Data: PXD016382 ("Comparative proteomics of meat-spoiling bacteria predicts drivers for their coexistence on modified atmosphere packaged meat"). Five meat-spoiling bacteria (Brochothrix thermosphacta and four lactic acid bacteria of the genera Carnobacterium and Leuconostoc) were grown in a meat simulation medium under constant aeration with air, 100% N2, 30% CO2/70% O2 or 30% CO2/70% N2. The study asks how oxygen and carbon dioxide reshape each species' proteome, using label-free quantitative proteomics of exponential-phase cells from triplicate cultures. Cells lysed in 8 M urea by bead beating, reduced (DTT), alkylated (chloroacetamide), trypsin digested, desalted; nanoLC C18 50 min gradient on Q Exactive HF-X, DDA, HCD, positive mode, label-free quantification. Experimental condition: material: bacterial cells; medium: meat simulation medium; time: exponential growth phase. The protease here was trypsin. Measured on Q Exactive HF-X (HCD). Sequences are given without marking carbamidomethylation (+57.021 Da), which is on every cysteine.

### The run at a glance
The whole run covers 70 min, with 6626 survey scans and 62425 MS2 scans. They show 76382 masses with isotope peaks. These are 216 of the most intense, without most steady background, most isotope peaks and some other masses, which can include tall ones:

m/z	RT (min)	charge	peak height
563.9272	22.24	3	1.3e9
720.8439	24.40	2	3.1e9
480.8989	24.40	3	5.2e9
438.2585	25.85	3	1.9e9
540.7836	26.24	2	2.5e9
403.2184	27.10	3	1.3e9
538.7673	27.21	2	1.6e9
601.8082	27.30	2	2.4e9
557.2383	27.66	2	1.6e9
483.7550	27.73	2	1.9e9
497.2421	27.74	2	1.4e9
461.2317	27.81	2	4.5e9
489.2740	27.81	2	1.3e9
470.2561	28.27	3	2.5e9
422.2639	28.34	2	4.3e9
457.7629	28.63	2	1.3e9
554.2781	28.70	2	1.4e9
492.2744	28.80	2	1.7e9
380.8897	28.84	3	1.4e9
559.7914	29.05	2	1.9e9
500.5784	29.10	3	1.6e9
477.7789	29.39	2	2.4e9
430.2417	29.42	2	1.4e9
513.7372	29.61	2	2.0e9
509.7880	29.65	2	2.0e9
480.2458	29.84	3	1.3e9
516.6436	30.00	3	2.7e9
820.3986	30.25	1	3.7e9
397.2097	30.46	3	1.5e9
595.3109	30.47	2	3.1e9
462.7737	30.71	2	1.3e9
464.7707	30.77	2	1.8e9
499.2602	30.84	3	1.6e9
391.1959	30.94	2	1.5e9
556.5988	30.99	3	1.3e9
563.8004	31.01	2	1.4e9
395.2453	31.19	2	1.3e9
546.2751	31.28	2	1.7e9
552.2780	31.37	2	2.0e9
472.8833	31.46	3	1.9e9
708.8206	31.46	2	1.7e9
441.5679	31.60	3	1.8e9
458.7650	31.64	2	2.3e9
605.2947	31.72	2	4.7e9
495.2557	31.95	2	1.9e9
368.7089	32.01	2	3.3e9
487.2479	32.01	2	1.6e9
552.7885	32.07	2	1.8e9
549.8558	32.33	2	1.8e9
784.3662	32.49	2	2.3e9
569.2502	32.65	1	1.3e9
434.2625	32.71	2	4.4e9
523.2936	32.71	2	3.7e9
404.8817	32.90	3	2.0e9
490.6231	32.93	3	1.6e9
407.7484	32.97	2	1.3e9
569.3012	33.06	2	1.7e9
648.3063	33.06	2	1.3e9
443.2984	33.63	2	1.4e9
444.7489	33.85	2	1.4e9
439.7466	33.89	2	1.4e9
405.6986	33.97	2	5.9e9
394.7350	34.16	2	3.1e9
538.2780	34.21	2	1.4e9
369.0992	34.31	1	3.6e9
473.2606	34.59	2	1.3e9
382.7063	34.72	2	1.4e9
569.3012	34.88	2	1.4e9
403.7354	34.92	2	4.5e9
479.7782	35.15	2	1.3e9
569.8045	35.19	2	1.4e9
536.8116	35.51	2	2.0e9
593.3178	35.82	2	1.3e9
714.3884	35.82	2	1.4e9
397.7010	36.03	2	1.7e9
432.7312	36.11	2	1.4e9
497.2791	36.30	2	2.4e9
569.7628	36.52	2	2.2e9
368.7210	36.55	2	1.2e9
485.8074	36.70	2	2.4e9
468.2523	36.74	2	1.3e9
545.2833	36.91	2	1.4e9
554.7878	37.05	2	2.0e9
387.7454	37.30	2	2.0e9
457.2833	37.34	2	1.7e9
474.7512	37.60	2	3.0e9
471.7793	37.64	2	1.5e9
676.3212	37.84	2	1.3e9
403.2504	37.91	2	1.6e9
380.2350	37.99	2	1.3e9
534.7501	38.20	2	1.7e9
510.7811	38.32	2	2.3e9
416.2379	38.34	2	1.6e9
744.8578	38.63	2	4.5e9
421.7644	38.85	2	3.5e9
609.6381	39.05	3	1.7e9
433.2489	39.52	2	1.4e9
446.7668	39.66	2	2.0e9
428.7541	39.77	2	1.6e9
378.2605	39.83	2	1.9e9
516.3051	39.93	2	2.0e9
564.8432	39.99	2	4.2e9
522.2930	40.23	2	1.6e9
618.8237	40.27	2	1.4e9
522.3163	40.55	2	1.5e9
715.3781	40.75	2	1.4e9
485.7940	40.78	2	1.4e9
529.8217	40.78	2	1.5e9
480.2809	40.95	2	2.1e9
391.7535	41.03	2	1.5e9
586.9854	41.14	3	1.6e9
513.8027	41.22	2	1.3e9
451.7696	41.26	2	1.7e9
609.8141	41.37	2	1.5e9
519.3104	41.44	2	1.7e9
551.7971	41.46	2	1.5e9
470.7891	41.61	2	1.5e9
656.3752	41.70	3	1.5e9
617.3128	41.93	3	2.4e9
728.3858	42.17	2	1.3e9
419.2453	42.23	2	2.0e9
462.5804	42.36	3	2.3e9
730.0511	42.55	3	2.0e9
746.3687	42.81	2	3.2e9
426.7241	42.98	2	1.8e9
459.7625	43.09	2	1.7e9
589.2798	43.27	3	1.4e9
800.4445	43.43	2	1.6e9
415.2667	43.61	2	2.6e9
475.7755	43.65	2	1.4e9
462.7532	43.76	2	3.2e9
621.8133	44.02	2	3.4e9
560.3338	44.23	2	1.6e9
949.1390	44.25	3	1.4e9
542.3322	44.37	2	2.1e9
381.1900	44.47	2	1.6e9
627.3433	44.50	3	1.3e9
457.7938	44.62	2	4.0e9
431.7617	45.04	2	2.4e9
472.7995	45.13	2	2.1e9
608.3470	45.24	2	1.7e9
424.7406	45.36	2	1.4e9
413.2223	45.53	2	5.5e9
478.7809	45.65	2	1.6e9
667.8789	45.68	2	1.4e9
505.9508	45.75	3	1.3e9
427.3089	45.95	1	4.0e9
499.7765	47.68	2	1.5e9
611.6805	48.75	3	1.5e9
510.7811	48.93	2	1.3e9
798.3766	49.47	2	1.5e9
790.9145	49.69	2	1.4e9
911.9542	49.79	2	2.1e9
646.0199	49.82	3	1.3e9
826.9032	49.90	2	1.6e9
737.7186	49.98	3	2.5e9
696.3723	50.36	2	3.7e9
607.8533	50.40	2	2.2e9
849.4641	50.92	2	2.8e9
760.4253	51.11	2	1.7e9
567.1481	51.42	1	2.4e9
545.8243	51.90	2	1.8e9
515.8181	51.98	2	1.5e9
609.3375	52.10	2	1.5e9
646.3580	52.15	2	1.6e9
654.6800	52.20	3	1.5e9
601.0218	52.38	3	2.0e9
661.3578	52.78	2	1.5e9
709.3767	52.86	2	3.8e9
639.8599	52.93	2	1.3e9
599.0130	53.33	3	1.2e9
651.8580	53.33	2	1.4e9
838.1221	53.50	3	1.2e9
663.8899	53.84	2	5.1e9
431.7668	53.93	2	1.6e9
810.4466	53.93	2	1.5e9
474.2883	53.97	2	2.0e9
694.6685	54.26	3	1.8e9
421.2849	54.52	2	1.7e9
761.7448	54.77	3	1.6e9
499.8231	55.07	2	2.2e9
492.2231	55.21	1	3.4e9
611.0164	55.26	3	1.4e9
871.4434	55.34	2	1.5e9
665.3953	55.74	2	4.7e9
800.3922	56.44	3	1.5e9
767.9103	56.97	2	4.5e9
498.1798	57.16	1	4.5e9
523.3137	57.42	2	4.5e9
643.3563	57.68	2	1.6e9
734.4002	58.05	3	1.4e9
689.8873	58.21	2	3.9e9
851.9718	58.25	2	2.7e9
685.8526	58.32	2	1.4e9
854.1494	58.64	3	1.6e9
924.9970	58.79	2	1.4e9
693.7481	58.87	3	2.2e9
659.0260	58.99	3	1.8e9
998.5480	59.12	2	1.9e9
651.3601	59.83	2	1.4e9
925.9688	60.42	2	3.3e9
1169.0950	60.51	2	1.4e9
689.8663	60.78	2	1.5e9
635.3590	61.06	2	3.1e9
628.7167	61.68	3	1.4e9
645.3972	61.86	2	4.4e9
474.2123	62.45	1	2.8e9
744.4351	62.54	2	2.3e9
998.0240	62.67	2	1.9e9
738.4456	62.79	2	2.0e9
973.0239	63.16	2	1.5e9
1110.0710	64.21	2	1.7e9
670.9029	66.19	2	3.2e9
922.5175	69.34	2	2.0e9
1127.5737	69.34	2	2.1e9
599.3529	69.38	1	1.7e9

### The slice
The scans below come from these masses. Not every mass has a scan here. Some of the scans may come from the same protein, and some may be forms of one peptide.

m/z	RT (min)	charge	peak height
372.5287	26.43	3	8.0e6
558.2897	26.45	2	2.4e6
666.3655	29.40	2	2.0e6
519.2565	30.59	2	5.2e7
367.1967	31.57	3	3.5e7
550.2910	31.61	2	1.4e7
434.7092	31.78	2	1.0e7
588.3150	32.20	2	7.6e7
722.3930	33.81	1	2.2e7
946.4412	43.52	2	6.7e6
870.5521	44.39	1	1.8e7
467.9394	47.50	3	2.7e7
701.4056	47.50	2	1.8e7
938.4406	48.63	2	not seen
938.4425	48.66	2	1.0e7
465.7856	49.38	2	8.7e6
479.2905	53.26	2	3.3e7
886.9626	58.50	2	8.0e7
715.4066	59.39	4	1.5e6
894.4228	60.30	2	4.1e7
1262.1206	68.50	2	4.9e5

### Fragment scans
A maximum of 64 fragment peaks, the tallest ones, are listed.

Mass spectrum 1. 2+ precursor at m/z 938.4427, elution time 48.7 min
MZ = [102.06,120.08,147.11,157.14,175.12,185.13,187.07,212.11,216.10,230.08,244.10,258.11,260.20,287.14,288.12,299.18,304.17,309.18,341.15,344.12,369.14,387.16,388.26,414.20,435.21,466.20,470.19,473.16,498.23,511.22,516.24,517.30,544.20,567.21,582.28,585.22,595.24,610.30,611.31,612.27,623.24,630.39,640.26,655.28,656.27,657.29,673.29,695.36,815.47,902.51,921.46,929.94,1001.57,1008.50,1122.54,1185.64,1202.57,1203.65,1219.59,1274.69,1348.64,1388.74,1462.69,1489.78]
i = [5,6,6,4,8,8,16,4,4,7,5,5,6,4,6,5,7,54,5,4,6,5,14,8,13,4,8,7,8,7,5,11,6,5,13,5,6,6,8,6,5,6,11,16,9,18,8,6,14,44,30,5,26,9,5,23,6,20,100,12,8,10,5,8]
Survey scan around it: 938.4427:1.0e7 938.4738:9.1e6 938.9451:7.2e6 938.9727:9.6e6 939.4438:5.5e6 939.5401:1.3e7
Suggested sequence: LANDNEPNSPELFMER [almost certain]
Identified fragments:
102.06  immonium E
120.08  immonium F
157.14  a2
175.12  y1
185.13  b2
287.14  y2-NH3
299.18  b3
304.17  y2
341.15  int NEP
414.20  b4
435.21  y3
511.22  b5-NH3
582.28  y4
610.30  y10++
640.26  b6-NH3
657.29  b6
695.36  y5
921.46  y7
1008.50  y8
1122.54  y9
1202.57  y10-NH3
1219.59  y10
1348.64  y11
1462.69  y12

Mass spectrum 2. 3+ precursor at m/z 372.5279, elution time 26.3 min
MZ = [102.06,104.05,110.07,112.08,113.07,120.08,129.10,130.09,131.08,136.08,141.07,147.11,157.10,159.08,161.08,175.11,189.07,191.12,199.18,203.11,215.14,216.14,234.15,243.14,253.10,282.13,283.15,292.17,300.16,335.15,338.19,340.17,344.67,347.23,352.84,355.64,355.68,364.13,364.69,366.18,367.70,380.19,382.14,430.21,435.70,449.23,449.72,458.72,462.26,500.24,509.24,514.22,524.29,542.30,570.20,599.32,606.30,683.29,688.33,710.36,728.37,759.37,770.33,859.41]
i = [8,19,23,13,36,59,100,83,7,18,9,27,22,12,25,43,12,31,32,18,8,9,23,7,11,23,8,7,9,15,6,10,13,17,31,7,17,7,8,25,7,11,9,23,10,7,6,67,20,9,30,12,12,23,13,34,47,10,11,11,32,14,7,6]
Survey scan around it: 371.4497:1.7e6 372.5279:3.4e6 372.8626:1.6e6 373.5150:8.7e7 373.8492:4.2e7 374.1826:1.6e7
Suggested sequence: AFYKPNM(+15.99)TK [almost certain]
Identified fragments:
104.05  immonium M
120.08  immonium F
129.10  y1-H2O
130.09  y1-NH3
136.08  immonium Y
147.11  y1
191.12  a2
367.70  y6++
449.23  y7++
509.24  y4
542.30  y5-CH4SO
606.30  y5
Probable co-eluting peptide: TTGMEHDLSK, 3+, precursor 373.52. Ions: b2 203.11, y2 234.15, y3 347.23, y4 462.26, y5 599.32, y6 728.37, y7 859.41

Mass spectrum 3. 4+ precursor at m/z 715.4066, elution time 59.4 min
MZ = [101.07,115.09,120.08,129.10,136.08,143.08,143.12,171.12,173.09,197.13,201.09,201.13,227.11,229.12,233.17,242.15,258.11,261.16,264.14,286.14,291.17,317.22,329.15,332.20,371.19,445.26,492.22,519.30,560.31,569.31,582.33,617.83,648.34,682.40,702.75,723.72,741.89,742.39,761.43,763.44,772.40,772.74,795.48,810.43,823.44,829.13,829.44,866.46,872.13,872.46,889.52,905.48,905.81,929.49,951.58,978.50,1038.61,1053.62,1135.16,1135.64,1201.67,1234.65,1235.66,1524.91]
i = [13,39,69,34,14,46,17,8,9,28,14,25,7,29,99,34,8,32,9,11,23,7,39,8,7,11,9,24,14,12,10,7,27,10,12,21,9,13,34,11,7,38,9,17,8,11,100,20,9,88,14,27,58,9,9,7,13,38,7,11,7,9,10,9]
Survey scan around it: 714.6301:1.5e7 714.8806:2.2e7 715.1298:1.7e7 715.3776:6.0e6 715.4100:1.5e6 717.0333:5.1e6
Suggested sequence: FIAEQYPEINKPLLYSGVILHDLGK at M+1 [highly likely]
Identified fragments:
101.07  immonium Q
120.08  immonium F
129.10  y1-H2O
136.08  immonium Y
233.17  a2
261.16  b2
286.14  int DLG
317.22  y3
329.15  int AEQ
332.20  b3
492.22  int AEQY
569.31  y5
582.33  int PEINK
682.40  y6
702.75  y19+++
795.48  y7
951.58  y9
1038.61  y10
1053.62  y19++
1135.16  y20++
1201.67  y11

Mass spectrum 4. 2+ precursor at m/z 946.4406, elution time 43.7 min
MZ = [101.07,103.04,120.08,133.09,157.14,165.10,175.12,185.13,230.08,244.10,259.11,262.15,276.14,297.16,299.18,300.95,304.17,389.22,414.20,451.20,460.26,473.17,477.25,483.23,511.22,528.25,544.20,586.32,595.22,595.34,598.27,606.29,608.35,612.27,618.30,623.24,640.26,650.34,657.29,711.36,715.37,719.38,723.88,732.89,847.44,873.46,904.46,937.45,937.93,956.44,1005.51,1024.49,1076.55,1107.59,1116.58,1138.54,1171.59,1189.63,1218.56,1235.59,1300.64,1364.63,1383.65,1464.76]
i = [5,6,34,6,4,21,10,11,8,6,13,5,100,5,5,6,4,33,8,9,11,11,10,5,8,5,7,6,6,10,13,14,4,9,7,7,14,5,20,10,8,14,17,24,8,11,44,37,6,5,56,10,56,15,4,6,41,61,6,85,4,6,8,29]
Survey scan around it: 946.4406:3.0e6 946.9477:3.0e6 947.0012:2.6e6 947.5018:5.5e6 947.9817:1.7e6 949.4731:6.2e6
Against scan 1, the neutral mass is about 16.00 Da heavier. Shared peaks include that scan's b2, b3, b4, b6, y1 and y2. Moved by the same mass: scan 1's y3 to 451.20, y4 to 598.27, y5 to 711.36, y7 to 937.45, y8 to 1024.49.
Suggested sequence: LANDNEPNSPELFM(+15.99)ER [almost certain]
Identified fragments:
120.08  immonium F
157.14  a2
175.12  y1
185.13  b2
299.18  b3
304.17  y2
414.20  b4
451.20  y3
473.17  int NDNE
511.22  b5-NH3
528.25  b5
598.27  y4
618.30  y10++
640.26  b6-NH3
657.29  b6
711.36  y5
873.46  y7-CH4SO
937.45  y7
937.93  precursor-NH3++
1024.49  y8
1138.54  y9
1171.59  y10-CH4SO
1218.56  y10-NH3
1235.59  y10
1300.64  y11-CH4SO
1364.63  y11

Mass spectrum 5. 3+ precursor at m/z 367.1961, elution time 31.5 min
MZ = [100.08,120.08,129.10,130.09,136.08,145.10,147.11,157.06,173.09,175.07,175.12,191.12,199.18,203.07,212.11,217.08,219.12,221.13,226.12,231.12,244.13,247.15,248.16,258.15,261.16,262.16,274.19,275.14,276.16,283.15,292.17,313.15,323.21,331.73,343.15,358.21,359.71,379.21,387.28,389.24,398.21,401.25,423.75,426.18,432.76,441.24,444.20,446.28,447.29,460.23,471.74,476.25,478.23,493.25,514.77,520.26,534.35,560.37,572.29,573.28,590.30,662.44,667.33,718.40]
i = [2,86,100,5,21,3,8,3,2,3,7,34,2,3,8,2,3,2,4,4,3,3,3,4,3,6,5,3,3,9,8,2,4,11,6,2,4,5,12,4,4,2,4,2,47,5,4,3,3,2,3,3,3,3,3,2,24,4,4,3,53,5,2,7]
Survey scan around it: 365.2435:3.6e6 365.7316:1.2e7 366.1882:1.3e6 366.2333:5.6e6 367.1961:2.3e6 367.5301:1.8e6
Against scan 2, this peptide measures about 16.00 Da lighter. Recurring here: scan 2's y1. Shifted by that mass, divided by the ion's charge: scan 2's y4 to 493.25, y5 to 590.30, y6++ to 359.71, y7++ to 441.24.
Suggested sequence: AFYKPNMTK [almost certain]
Identified fragments:
120.08  immonium F
129.10  y1-H2O
130.09  y1-NH3
136.08  immonium Y
147.11  y1
191.12  a2
212.11  int PN
219.12  b2
248.16  y2
292.17  int YK
343.15  int PNM
359.71  y6++
379.21  y3
441.24  y7++
444.20  int PNMT
493.25  y4
514.77  y8++
572.29  y5-H2O
573.28  y5-NH3
590.30  y5
718.40  y6

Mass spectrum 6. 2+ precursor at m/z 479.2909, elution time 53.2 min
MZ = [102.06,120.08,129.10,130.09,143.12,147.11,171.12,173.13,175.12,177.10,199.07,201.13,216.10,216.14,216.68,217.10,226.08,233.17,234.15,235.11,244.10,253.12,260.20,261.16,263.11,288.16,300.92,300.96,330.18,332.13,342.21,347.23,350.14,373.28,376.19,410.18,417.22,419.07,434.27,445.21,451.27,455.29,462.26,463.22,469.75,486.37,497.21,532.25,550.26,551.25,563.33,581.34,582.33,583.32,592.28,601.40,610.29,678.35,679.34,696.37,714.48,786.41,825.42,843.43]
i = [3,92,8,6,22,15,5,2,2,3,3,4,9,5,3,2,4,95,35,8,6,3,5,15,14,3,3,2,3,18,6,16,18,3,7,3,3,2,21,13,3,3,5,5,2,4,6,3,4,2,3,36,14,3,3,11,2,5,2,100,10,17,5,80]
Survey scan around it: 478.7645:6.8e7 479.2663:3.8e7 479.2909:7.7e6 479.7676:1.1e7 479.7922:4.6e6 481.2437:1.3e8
Suggested sequence: NEDIILLK [more likely than not]
Identified fragments:
102.06  immonium E
129.10  y1-H2O
130.09  y1-NH3
147.11  y1
216.10  a2
226.08  b2-H2O
244.10  b2
260.20  y2
373.28  y3
486.37  y4
714.48  y6

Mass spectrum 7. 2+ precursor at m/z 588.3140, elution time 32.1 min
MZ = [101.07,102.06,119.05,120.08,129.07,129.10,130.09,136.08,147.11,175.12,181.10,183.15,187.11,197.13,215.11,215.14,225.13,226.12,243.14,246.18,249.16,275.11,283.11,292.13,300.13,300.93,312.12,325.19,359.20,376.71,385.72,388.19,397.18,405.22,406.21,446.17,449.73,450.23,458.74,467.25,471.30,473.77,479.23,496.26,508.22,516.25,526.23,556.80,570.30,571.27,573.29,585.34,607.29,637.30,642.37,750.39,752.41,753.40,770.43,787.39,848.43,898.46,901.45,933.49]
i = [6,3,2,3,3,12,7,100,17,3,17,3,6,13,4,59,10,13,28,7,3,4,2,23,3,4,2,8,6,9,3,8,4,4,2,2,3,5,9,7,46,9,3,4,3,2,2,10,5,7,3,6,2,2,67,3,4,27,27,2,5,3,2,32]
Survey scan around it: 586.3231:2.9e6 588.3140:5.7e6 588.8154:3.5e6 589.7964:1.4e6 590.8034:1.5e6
Suggested sequence: ELYQGNPQVK [almost certain]
Identified fragments:
101.07  immonium Q
102.06  a1
129.10  y1-H2O
130.09  y1-NH3
136.08  immonium Y
147.11  y1
215.14  a2
225.13  b2-H2O
226.12  int PQ
243.14  b2
246.18  y2
292.13  int YQ
300.13  int QGN
325.19  int PQV
385.72  y7++
388.19  b3-H2O
405.22  int LYQ
406.21  b3
458.74  y8-NH3++
467.25  y8++
471.30  y4
516.25  b4-H2O
585.34  y5
642.37  y6
753.40  y7-NH3
770.43  y7
933.49  y8

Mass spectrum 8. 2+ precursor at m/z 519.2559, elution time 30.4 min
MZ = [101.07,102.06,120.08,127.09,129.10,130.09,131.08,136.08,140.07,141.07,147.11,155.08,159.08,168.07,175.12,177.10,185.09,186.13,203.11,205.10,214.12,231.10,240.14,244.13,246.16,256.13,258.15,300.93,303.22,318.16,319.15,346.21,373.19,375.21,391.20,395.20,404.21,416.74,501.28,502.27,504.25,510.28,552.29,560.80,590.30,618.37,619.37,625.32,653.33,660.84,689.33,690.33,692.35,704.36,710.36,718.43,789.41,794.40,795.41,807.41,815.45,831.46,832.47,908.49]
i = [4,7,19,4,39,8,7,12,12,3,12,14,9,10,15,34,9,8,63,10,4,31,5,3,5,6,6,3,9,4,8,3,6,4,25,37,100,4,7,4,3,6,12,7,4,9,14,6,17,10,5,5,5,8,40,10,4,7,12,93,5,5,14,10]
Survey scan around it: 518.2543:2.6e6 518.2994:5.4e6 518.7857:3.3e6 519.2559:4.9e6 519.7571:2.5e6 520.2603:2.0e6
Suggested sequence: TEPGTFTER [almost certain]
Identified fragments:
102.06  immonium E
120.08  immonium F
127.09  int PG-CO
131.08  int GT-CO
141.07  int GT-H2O
155.08  int PG
159.08  int GT
175.12  y1
203.11  a2
231.10  b2
256.13  int PGT
318.16  y5-H2O++
395.20  y7-H2O++
404.21  y7++
552.29  y4
653.33  y5
692.35  y6-H2O
710.36  y6
807.41  y7

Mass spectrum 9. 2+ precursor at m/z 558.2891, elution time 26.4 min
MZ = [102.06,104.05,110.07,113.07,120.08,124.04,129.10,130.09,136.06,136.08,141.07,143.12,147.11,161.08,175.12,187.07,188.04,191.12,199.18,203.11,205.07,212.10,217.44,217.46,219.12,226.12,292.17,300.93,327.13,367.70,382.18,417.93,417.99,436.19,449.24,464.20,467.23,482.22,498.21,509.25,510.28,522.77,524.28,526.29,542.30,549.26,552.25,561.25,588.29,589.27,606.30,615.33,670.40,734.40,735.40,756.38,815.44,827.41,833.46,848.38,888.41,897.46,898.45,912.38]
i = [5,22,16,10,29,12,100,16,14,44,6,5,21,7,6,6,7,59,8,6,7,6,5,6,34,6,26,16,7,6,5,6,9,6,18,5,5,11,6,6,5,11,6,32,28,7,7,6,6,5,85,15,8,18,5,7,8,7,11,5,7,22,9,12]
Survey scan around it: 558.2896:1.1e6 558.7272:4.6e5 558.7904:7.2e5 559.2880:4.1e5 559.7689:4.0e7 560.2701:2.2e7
The same neutral mass as scan 2, in a different charge state and at about the same time. Recurring here: that scan's y1, y4, y5, y6++ and y7++.
Suggested sequence: AFYKPNM(+15.99)TK [almost certain]
Identified fragments:
104.05  immonium M
120.08  immonium F
129.10  y1-H2O
130.09  y1-NH3
136.08  immonium Y
147.11  y1
191.12  a2
212.10  int PN
219.12  b2
292.17  int YK
367.70  y6++
382.18  b3
449.24  y7++
509.25  y4
510.28  b4
522.77  y8++
526.29  precursor-CH4SO++
542.30  y5-CH4SO
588.29  y5-H2O
589.27  y5-NH3
606.30  y5
670.40  y6-CH4SO
734.40  y6
833.46  y7-CH4SO
897.46  y7

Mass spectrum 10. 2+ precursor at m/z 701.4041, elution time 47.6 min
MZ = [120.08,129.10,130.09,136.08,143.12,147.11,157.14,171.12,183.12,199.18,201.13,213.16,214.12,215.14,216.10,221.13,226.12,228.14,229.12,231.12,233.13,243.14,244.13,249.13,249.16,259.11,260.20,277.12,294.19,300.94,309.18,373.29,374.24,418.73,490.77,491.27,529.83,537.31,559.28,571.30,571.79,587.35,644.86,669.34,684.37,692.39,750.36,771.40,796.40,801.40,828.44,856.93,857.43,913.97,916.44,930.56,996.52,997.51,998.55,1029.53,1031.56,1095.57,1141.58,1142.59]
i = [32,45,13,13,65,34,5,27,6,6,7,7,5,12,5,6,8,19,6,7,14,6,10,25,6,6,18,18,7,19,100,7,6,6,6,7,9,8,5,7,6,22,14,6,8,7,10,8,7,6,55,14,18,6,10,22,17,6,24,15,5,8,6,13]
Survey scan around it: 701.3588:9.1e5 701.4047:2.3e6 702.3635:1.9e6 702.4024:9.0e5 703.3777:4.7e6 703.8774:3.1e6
Suggested sequence: IDDKSEDIILLK [almost certain]
Identified fragments:
129.10  y1-H2O
130.09  y1-NH3
147.11  y1
201.13  a2
229.12  b2
260.20  y2
373.29  y3
529.83  y9++
559.28  b5
587.35  y10++
644.86  y11++
916.44  b8
930.56  y8
1029.53  b9

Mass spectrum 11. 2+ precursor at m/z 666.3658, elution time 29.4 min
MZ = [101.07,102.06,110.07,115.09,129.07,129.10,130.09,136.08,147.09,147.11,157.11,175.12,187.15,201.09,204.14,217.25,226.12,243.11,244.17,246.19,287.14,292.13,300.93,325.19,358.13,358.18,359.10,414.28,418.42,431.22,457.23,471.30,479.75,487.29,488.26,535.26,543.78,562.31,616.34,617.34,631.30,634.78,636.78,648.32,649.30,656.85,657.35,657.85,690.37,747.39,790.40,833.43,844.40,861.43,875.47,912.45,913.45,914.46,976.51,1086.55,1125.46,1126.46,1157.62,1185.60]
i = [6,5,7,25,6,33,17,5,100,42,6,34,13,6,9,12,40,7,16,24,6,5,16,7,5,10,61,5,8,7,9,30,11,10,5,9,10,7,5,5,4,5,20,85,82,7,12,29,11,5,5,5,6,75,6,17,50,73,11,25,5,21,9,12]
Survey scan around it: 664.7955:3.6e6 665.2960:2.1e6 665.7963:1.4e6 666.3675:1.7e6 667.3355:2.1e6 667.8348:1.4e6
Against scan 7, this peptide measures about 156.10 Da heavier. The peaks in common include scan 7's y1, y2 and y4. Shifted by that mass: scan 7's b3 to 562.31 (b4 here).
Suggested sequence: RELYQGNPQVK [almost certain]
Identified fragments:
101.07  immonium Q
102.06  immonium E
129.10  y1-H2O
130.09  y1-NH3
136.08  immonium Y
147.11  y1
246.19  y2
325.19  int PQV
431.22  b7++
471.30  y4
479.75  b8++
535.26  b9-NH3++
543.78  b9++
562.31  b4
657.85  precursor-NH3++
690.37  b5
747.39  b6
833.43  a7
844.40  b7-NH3
861.43  b7
1086.55  b9
1157.62  y10-H2O
1185.60  b10

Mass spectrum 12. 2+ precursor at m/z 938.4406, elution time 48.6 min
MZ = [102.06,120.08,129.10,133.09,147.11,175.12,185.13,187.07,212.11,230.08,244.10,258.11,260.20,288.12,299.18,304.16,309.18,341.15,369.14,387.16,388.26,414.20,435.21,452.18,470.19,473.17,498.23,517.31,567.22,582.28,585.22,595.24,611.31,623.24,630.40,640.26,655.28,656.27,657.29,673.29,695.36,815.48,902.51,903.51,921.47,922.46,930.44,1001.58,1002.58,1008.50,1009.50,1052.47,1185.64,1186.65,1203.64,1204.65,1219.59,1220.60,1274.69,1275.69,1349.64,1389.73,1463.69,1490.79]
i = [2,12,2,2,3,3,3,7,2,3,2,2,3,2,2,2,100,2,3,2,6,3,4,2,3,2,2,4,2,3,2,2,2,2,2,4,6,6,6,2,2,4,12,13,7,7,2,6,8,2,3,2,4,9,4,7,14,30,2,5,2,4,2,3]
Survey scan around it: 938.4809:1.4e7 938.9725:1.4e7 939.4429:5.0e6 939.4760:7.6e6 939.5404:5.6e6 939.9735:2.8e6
The same precursor as scan 1 and at about the same time. Recurring here: that scan's y1, y2, y3, y4, y5, y7, y8 and y10.
Suggested sequence: LANDNEPNSPELFMER [almost certain]
Identified fragments:
102.06  immonium E
120.08  immonium F
175.12  y1
185.13  b2
299.18  b3
304.16  y2
414.20  b4
435.21  y3
582.28  y4
640.26  b6-NH3
657.29  b6
695.36  y5
921.47  y7
922.46  y7 M+1
1008.50  y8
1052.47  b10
1219.59  y10

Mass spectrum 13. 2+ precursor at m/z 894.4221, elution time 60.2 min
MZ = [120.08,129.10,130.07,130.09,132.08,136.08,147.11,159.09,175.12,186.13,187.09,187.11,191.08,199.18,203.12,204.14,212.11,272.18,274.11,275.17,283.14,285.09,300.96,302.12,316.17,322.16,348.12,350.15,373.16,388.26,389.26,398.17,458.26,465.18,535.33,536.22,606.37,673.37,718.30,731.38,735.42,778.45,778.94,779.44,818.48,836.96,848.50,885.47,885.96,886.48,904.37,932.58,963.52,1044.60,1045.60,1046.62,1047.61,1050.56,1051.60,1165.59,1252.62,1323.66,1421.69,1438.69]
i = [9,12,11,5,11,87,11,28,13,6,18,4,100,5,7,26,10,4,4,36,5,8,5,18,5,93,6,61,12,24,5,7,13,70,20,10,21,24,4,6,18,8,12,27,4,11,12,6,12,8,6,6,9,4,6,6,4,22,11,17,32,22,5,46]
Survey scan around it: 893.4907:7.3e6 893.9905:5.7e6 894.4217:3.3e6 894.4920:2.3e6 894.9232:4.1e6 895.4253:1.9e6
Suggested sequence: YWDASDSDIEAFLAGK [almost certain]
Identified fragments:
120.08  immonium F
129.10  y1-H2O
130.09  y1-NH3
136.08  immonium Y
147.11  y1
159.09  immonium W
186.13  y2-H2O
187.11  y2-NH3
204.14  y2
274.11  int DAS
275.17  y3
302.12  int WD
322.16  a2
350.15  b2
373.16  int WDA
388.26  y4
465.18  b3
535.33  y5
536.22  b4
606.37  y6
735.42  y7
848.50  y8
963.52  y9
1050.56  y10
1165.59  y11
1252.62  y12
1323.66  y13
1438.69  y14

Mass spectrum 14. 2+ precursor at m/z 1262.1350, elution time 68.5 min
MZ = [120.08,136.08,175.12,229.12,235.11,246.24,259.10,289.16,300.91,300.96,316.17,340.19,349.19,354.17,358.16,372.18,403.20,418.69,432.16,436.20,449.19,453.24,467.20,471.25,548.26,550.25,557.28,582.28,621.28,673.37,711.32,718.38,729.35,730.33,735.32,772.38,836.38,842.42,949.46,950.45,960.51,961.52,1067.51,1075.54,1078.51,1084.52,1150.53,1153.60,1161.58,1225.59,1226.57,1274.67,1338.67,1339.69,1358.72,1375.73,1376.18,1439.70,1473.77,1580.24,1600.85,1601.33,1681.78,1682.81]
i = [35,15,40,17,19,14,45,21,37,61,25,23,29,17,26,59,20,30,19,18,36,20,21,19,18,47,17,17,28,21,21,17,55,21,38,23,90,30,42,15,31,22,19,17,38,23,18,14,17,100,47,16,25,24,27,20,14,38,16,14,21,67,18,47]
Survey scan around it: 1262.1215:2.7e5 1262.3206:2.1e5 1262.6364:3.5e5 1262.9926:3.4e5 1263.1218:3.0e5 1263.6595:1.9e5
Suggested sequence: EEIVEEINQTIFEITNANM(+15.99)NR [highly likely]
Identified fragments:
120.08  immonium F
175.12  y1
229.12  int VE
259.10  b2
289.16  y2
354.17  b3-H2O
358.16  int VEE
372.18  b3
436.20  y3
453.24  b4-H2O
471.25  b4
550.25  y4
557.28  y5-CH4SO
582.28  b5-H2O
621.28  y5
711.32  b6-H2O
729.35  b6
735.32  y6
772.38  y7-CH4SO
836.38  y7
842.42  b7
949.46  y8
1067.51  b9-NH3
1078.51  y9
1084.52  b9
1161.58  y10-CH4SO
1225.59  y10
1338.67  y11
1439.70  y12
1681.78  y14

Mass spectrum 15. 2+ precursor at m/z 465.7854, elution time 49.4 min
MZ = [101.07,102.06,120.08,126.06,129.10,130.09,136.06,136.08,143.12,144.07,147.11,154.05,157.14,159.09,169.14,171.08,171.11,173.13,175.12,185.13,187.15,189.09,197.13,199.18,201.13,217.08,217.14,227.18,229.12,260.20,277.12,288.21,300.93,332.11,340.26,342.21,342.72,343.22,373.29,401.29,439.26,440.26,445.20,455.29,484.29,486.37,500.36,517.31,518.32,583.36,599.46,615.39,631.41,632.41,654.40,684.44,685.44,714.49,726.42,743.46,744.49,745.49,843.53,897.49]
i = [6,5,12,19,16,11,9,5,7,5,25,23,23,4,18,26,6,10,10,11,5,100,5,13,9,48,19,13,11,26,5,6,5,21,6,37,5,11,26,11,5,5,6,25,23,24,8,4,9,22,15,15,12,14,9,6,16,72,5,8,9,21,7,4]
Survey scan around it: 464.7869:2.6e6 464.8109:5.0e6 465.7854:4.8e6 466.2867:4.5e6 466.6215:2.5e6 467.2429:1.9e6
Against scan 10, this peptide measures about 471.24 Da lighter. The peaks in common include scan 10's y1, y2 and y3. Shifted by that mass: that scan's b8 to 445.20 (b4 here).
Suggested sequence: SEDIILLK [almost certain]
Identified fragments:
102.06  immonium E
129.10  y1-H2O
130.09  y1-NH3
147.11  y1
189.09  a2
217.08  b2
260.20  y2
332.11  b3
340.26  int IIL
342.21  int DII
373.29  y3
445.20  b4
455.29  int DIIL
486.37  y4
599.46  y5
714.49  y6
843.53  y7

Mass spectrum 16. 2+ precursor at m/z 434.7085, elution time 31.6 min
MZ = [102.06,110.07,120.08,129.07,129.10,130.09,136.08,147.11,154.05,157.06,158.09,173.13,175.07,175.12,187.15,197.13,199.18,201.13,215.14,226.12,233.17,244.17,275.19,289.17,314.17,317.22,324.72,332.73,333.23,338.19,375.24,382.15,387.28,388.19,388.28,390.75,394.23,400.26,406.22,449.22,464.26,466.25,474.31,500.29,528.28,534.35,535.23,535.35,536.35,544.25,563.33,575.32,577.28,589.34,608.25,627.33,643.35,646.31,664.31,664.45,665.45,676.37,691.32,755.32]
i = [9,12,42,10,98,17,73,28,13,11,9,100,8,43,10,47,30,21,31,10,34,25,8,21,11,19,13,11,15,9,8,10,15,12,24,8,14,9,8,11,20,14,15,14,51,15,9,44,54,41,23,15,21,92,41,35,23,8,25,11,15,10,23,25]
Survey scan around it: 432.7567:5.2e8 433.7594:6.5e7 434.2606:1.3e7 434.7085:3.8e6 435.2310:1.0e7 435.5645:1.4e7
Suggested sequence: IFGM(+15.99)DNR [highly likely]
Identified fragments:
120.08  immonium F
158.09  y1-NH3
175.12  y1
233.17  a2
289.17  y2
608.25  y5
755.32  y6

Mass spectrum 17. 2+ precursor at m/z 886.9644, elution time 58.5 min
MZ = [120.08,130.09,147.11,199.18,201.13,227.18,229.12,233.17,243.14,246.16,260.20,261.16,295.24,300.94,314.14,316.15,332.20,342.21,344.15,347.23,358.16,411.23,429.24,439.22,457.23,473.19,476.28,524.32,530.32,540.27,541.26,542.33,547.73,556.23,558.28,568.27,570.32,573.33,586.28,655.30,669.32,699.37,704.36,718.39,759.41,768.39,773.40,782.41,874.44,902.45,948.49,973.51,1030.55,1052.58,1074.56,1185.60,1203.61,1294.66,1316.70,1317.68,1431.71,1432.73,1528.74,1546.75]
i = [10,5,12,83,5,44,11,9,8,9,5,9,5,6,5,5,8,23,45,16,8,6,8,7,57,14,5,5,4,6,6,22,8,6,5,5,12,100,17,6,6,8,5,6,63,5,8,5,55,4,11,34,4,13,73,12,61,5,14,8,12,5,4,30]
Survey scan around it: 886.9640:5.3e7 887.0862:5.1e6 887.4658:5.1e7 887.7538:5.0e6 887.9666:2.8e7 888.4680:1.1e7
Suggested sequence: FIAFTFQDVSGQIDGK [highly likely]
Identified fragments:
120.08  immonium F
130.09  y1-NH3
147.11  y1
233.17  a2
261.16  b2
332.20  b3
704.36  y7

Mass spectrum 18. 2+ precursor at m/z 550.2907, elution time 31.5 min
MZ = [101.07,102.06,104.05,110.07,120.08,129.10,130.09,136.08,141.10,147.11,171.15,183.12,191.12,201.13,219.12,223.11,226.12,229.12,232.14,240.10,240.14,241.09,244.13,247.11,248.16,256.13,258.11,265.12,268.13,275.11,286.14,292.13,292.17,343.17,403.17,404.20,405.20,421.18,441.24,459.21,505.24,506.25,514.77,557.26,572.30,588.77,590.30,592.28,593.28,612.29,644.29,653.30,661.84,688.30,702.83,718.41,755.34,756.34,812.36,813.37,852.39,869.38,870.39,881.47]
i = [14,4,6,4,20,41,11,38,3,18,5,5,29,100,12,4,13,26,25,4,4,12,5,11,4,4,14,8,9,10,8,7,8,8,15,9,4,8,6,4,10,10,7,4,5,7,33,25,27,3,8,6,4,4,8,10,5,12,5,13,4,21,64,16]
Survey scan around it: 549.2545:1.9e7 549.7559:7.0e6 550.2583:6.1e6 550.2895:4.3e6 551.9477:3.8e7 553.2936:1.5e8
Same neutral mass as scan 5, at another charge and at about the same time. Recurring here: scan 5's b2, y1, y2, y5, y6, y7++ and y8++.
Suggested sequence: AFYKPNMTK [almost certain]
Identified fragments:
104.05  immonium M
120.08  immonium F
129.10  y1-H2O
130.09  y1-NH3
136.08  immonium Y
147.11  y1
191.12  a2
219.12  b2
248.16  y2
441.24  y7++
514.77  y8++
572.30  y5-H2O
590.30  y5
718.41  y6
881.47  y7
Probable co-eluting peptide: DLGGYSTGDGR, 2+, precursor 549.25. Ions: b2 229.12, y2 232.14, b3 286.14, b4 343.17, y5 505.24, y6 592.28, y7 755.34, y8 812.36, y9 869.38

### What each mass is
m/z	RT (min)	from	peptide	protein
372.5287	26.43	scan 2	AFYKPNM(+15.99)TK	HD domain-containing protein (A0AAW9JWT6)
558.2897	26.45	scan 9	AFYKPNM(+15.99)TK	HD domain-containing protein (A0AAW9JWT6)
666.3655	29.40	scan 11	RELYQGNPQVK	HD domain-containing protein (A0AAW9JWT6)
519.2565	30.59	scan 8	TEPGTFTER	HD domain-containing protein (A0AAW9JWT6)
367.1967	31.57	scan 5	AFYKPNMTK	HD domain-containing protein (A0AAW9JWT6)
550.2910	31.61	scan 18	AFYKPNMTK	HD domain-containing protein (A0AAW9JWT6)
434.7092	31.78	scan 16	IFGM(+15.99)DNR	HD domain-containing protein (A0AAW9JWT6)
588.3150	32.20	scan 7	ELYQGNPQVK	HD domain-containing protein (A0AAW9JWT6)
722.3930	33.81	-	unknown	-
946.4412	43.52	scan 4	LANDNEPNSPELFM(+15.99)ER	HD domain-containing protein (A0AAW9JWT6)
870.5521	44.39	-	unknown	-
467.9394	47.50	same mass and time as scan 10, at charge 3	IDDKSEDIILLK	HD domain-containing protein (A0AAW9JWT6)
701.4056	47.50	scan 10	IDDKSEDIILLK	HD domain-containing protein (A0AAW9JWT6)
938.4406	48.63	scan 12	LANDNEPNSPELFMER	HD domain-containing protein (A0AAW9JWT6)
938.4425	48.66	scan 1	LANDNEPNSPELFMER	HD domain-containing protein (A0AAW9JWT6)
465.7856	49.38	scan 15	SEDIILLK	HD domain-containing protein (A0AAW9JWT6)
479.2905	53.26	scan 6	NEDIILLK (uncertain)	a variant or close relative of HD domain-containing protein (A0AAW9JWT6), if the peptide is right
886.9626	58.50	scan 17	FIAFTFQDVSGQIDGK	HD domain-containing protein (A0AAW9JWT6)
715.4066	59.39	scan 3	FIAEQYPEINKPLLYSGVILHDLGK at M+1	HD domain-containing protein (A0AAW9JWT6)
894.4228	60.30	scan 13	YWDASDSDIEAFLAGK	HD domain-containing protein (A0AAW9JWT6)
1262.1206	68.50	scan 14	EEIVEEINQTIFEITNANM(+15.99)NR	HD domain-containing protein (A0AAW9JWT6)

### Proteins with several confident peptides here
- Scans 1, 2, 3, 4, 5, 7, 8, 9, 10, 11, 12, 13, 14, 15, 16, 17 and 18: 12 peptides of HD domain-containing protein (RAK27_15590, A0AAW9JWT6). These scans cover residues 34-65, 73-83, 89-104, 110-130, 173-197, 235-246 and 292-316 of its 327 residues. Scan 6 may belong here too.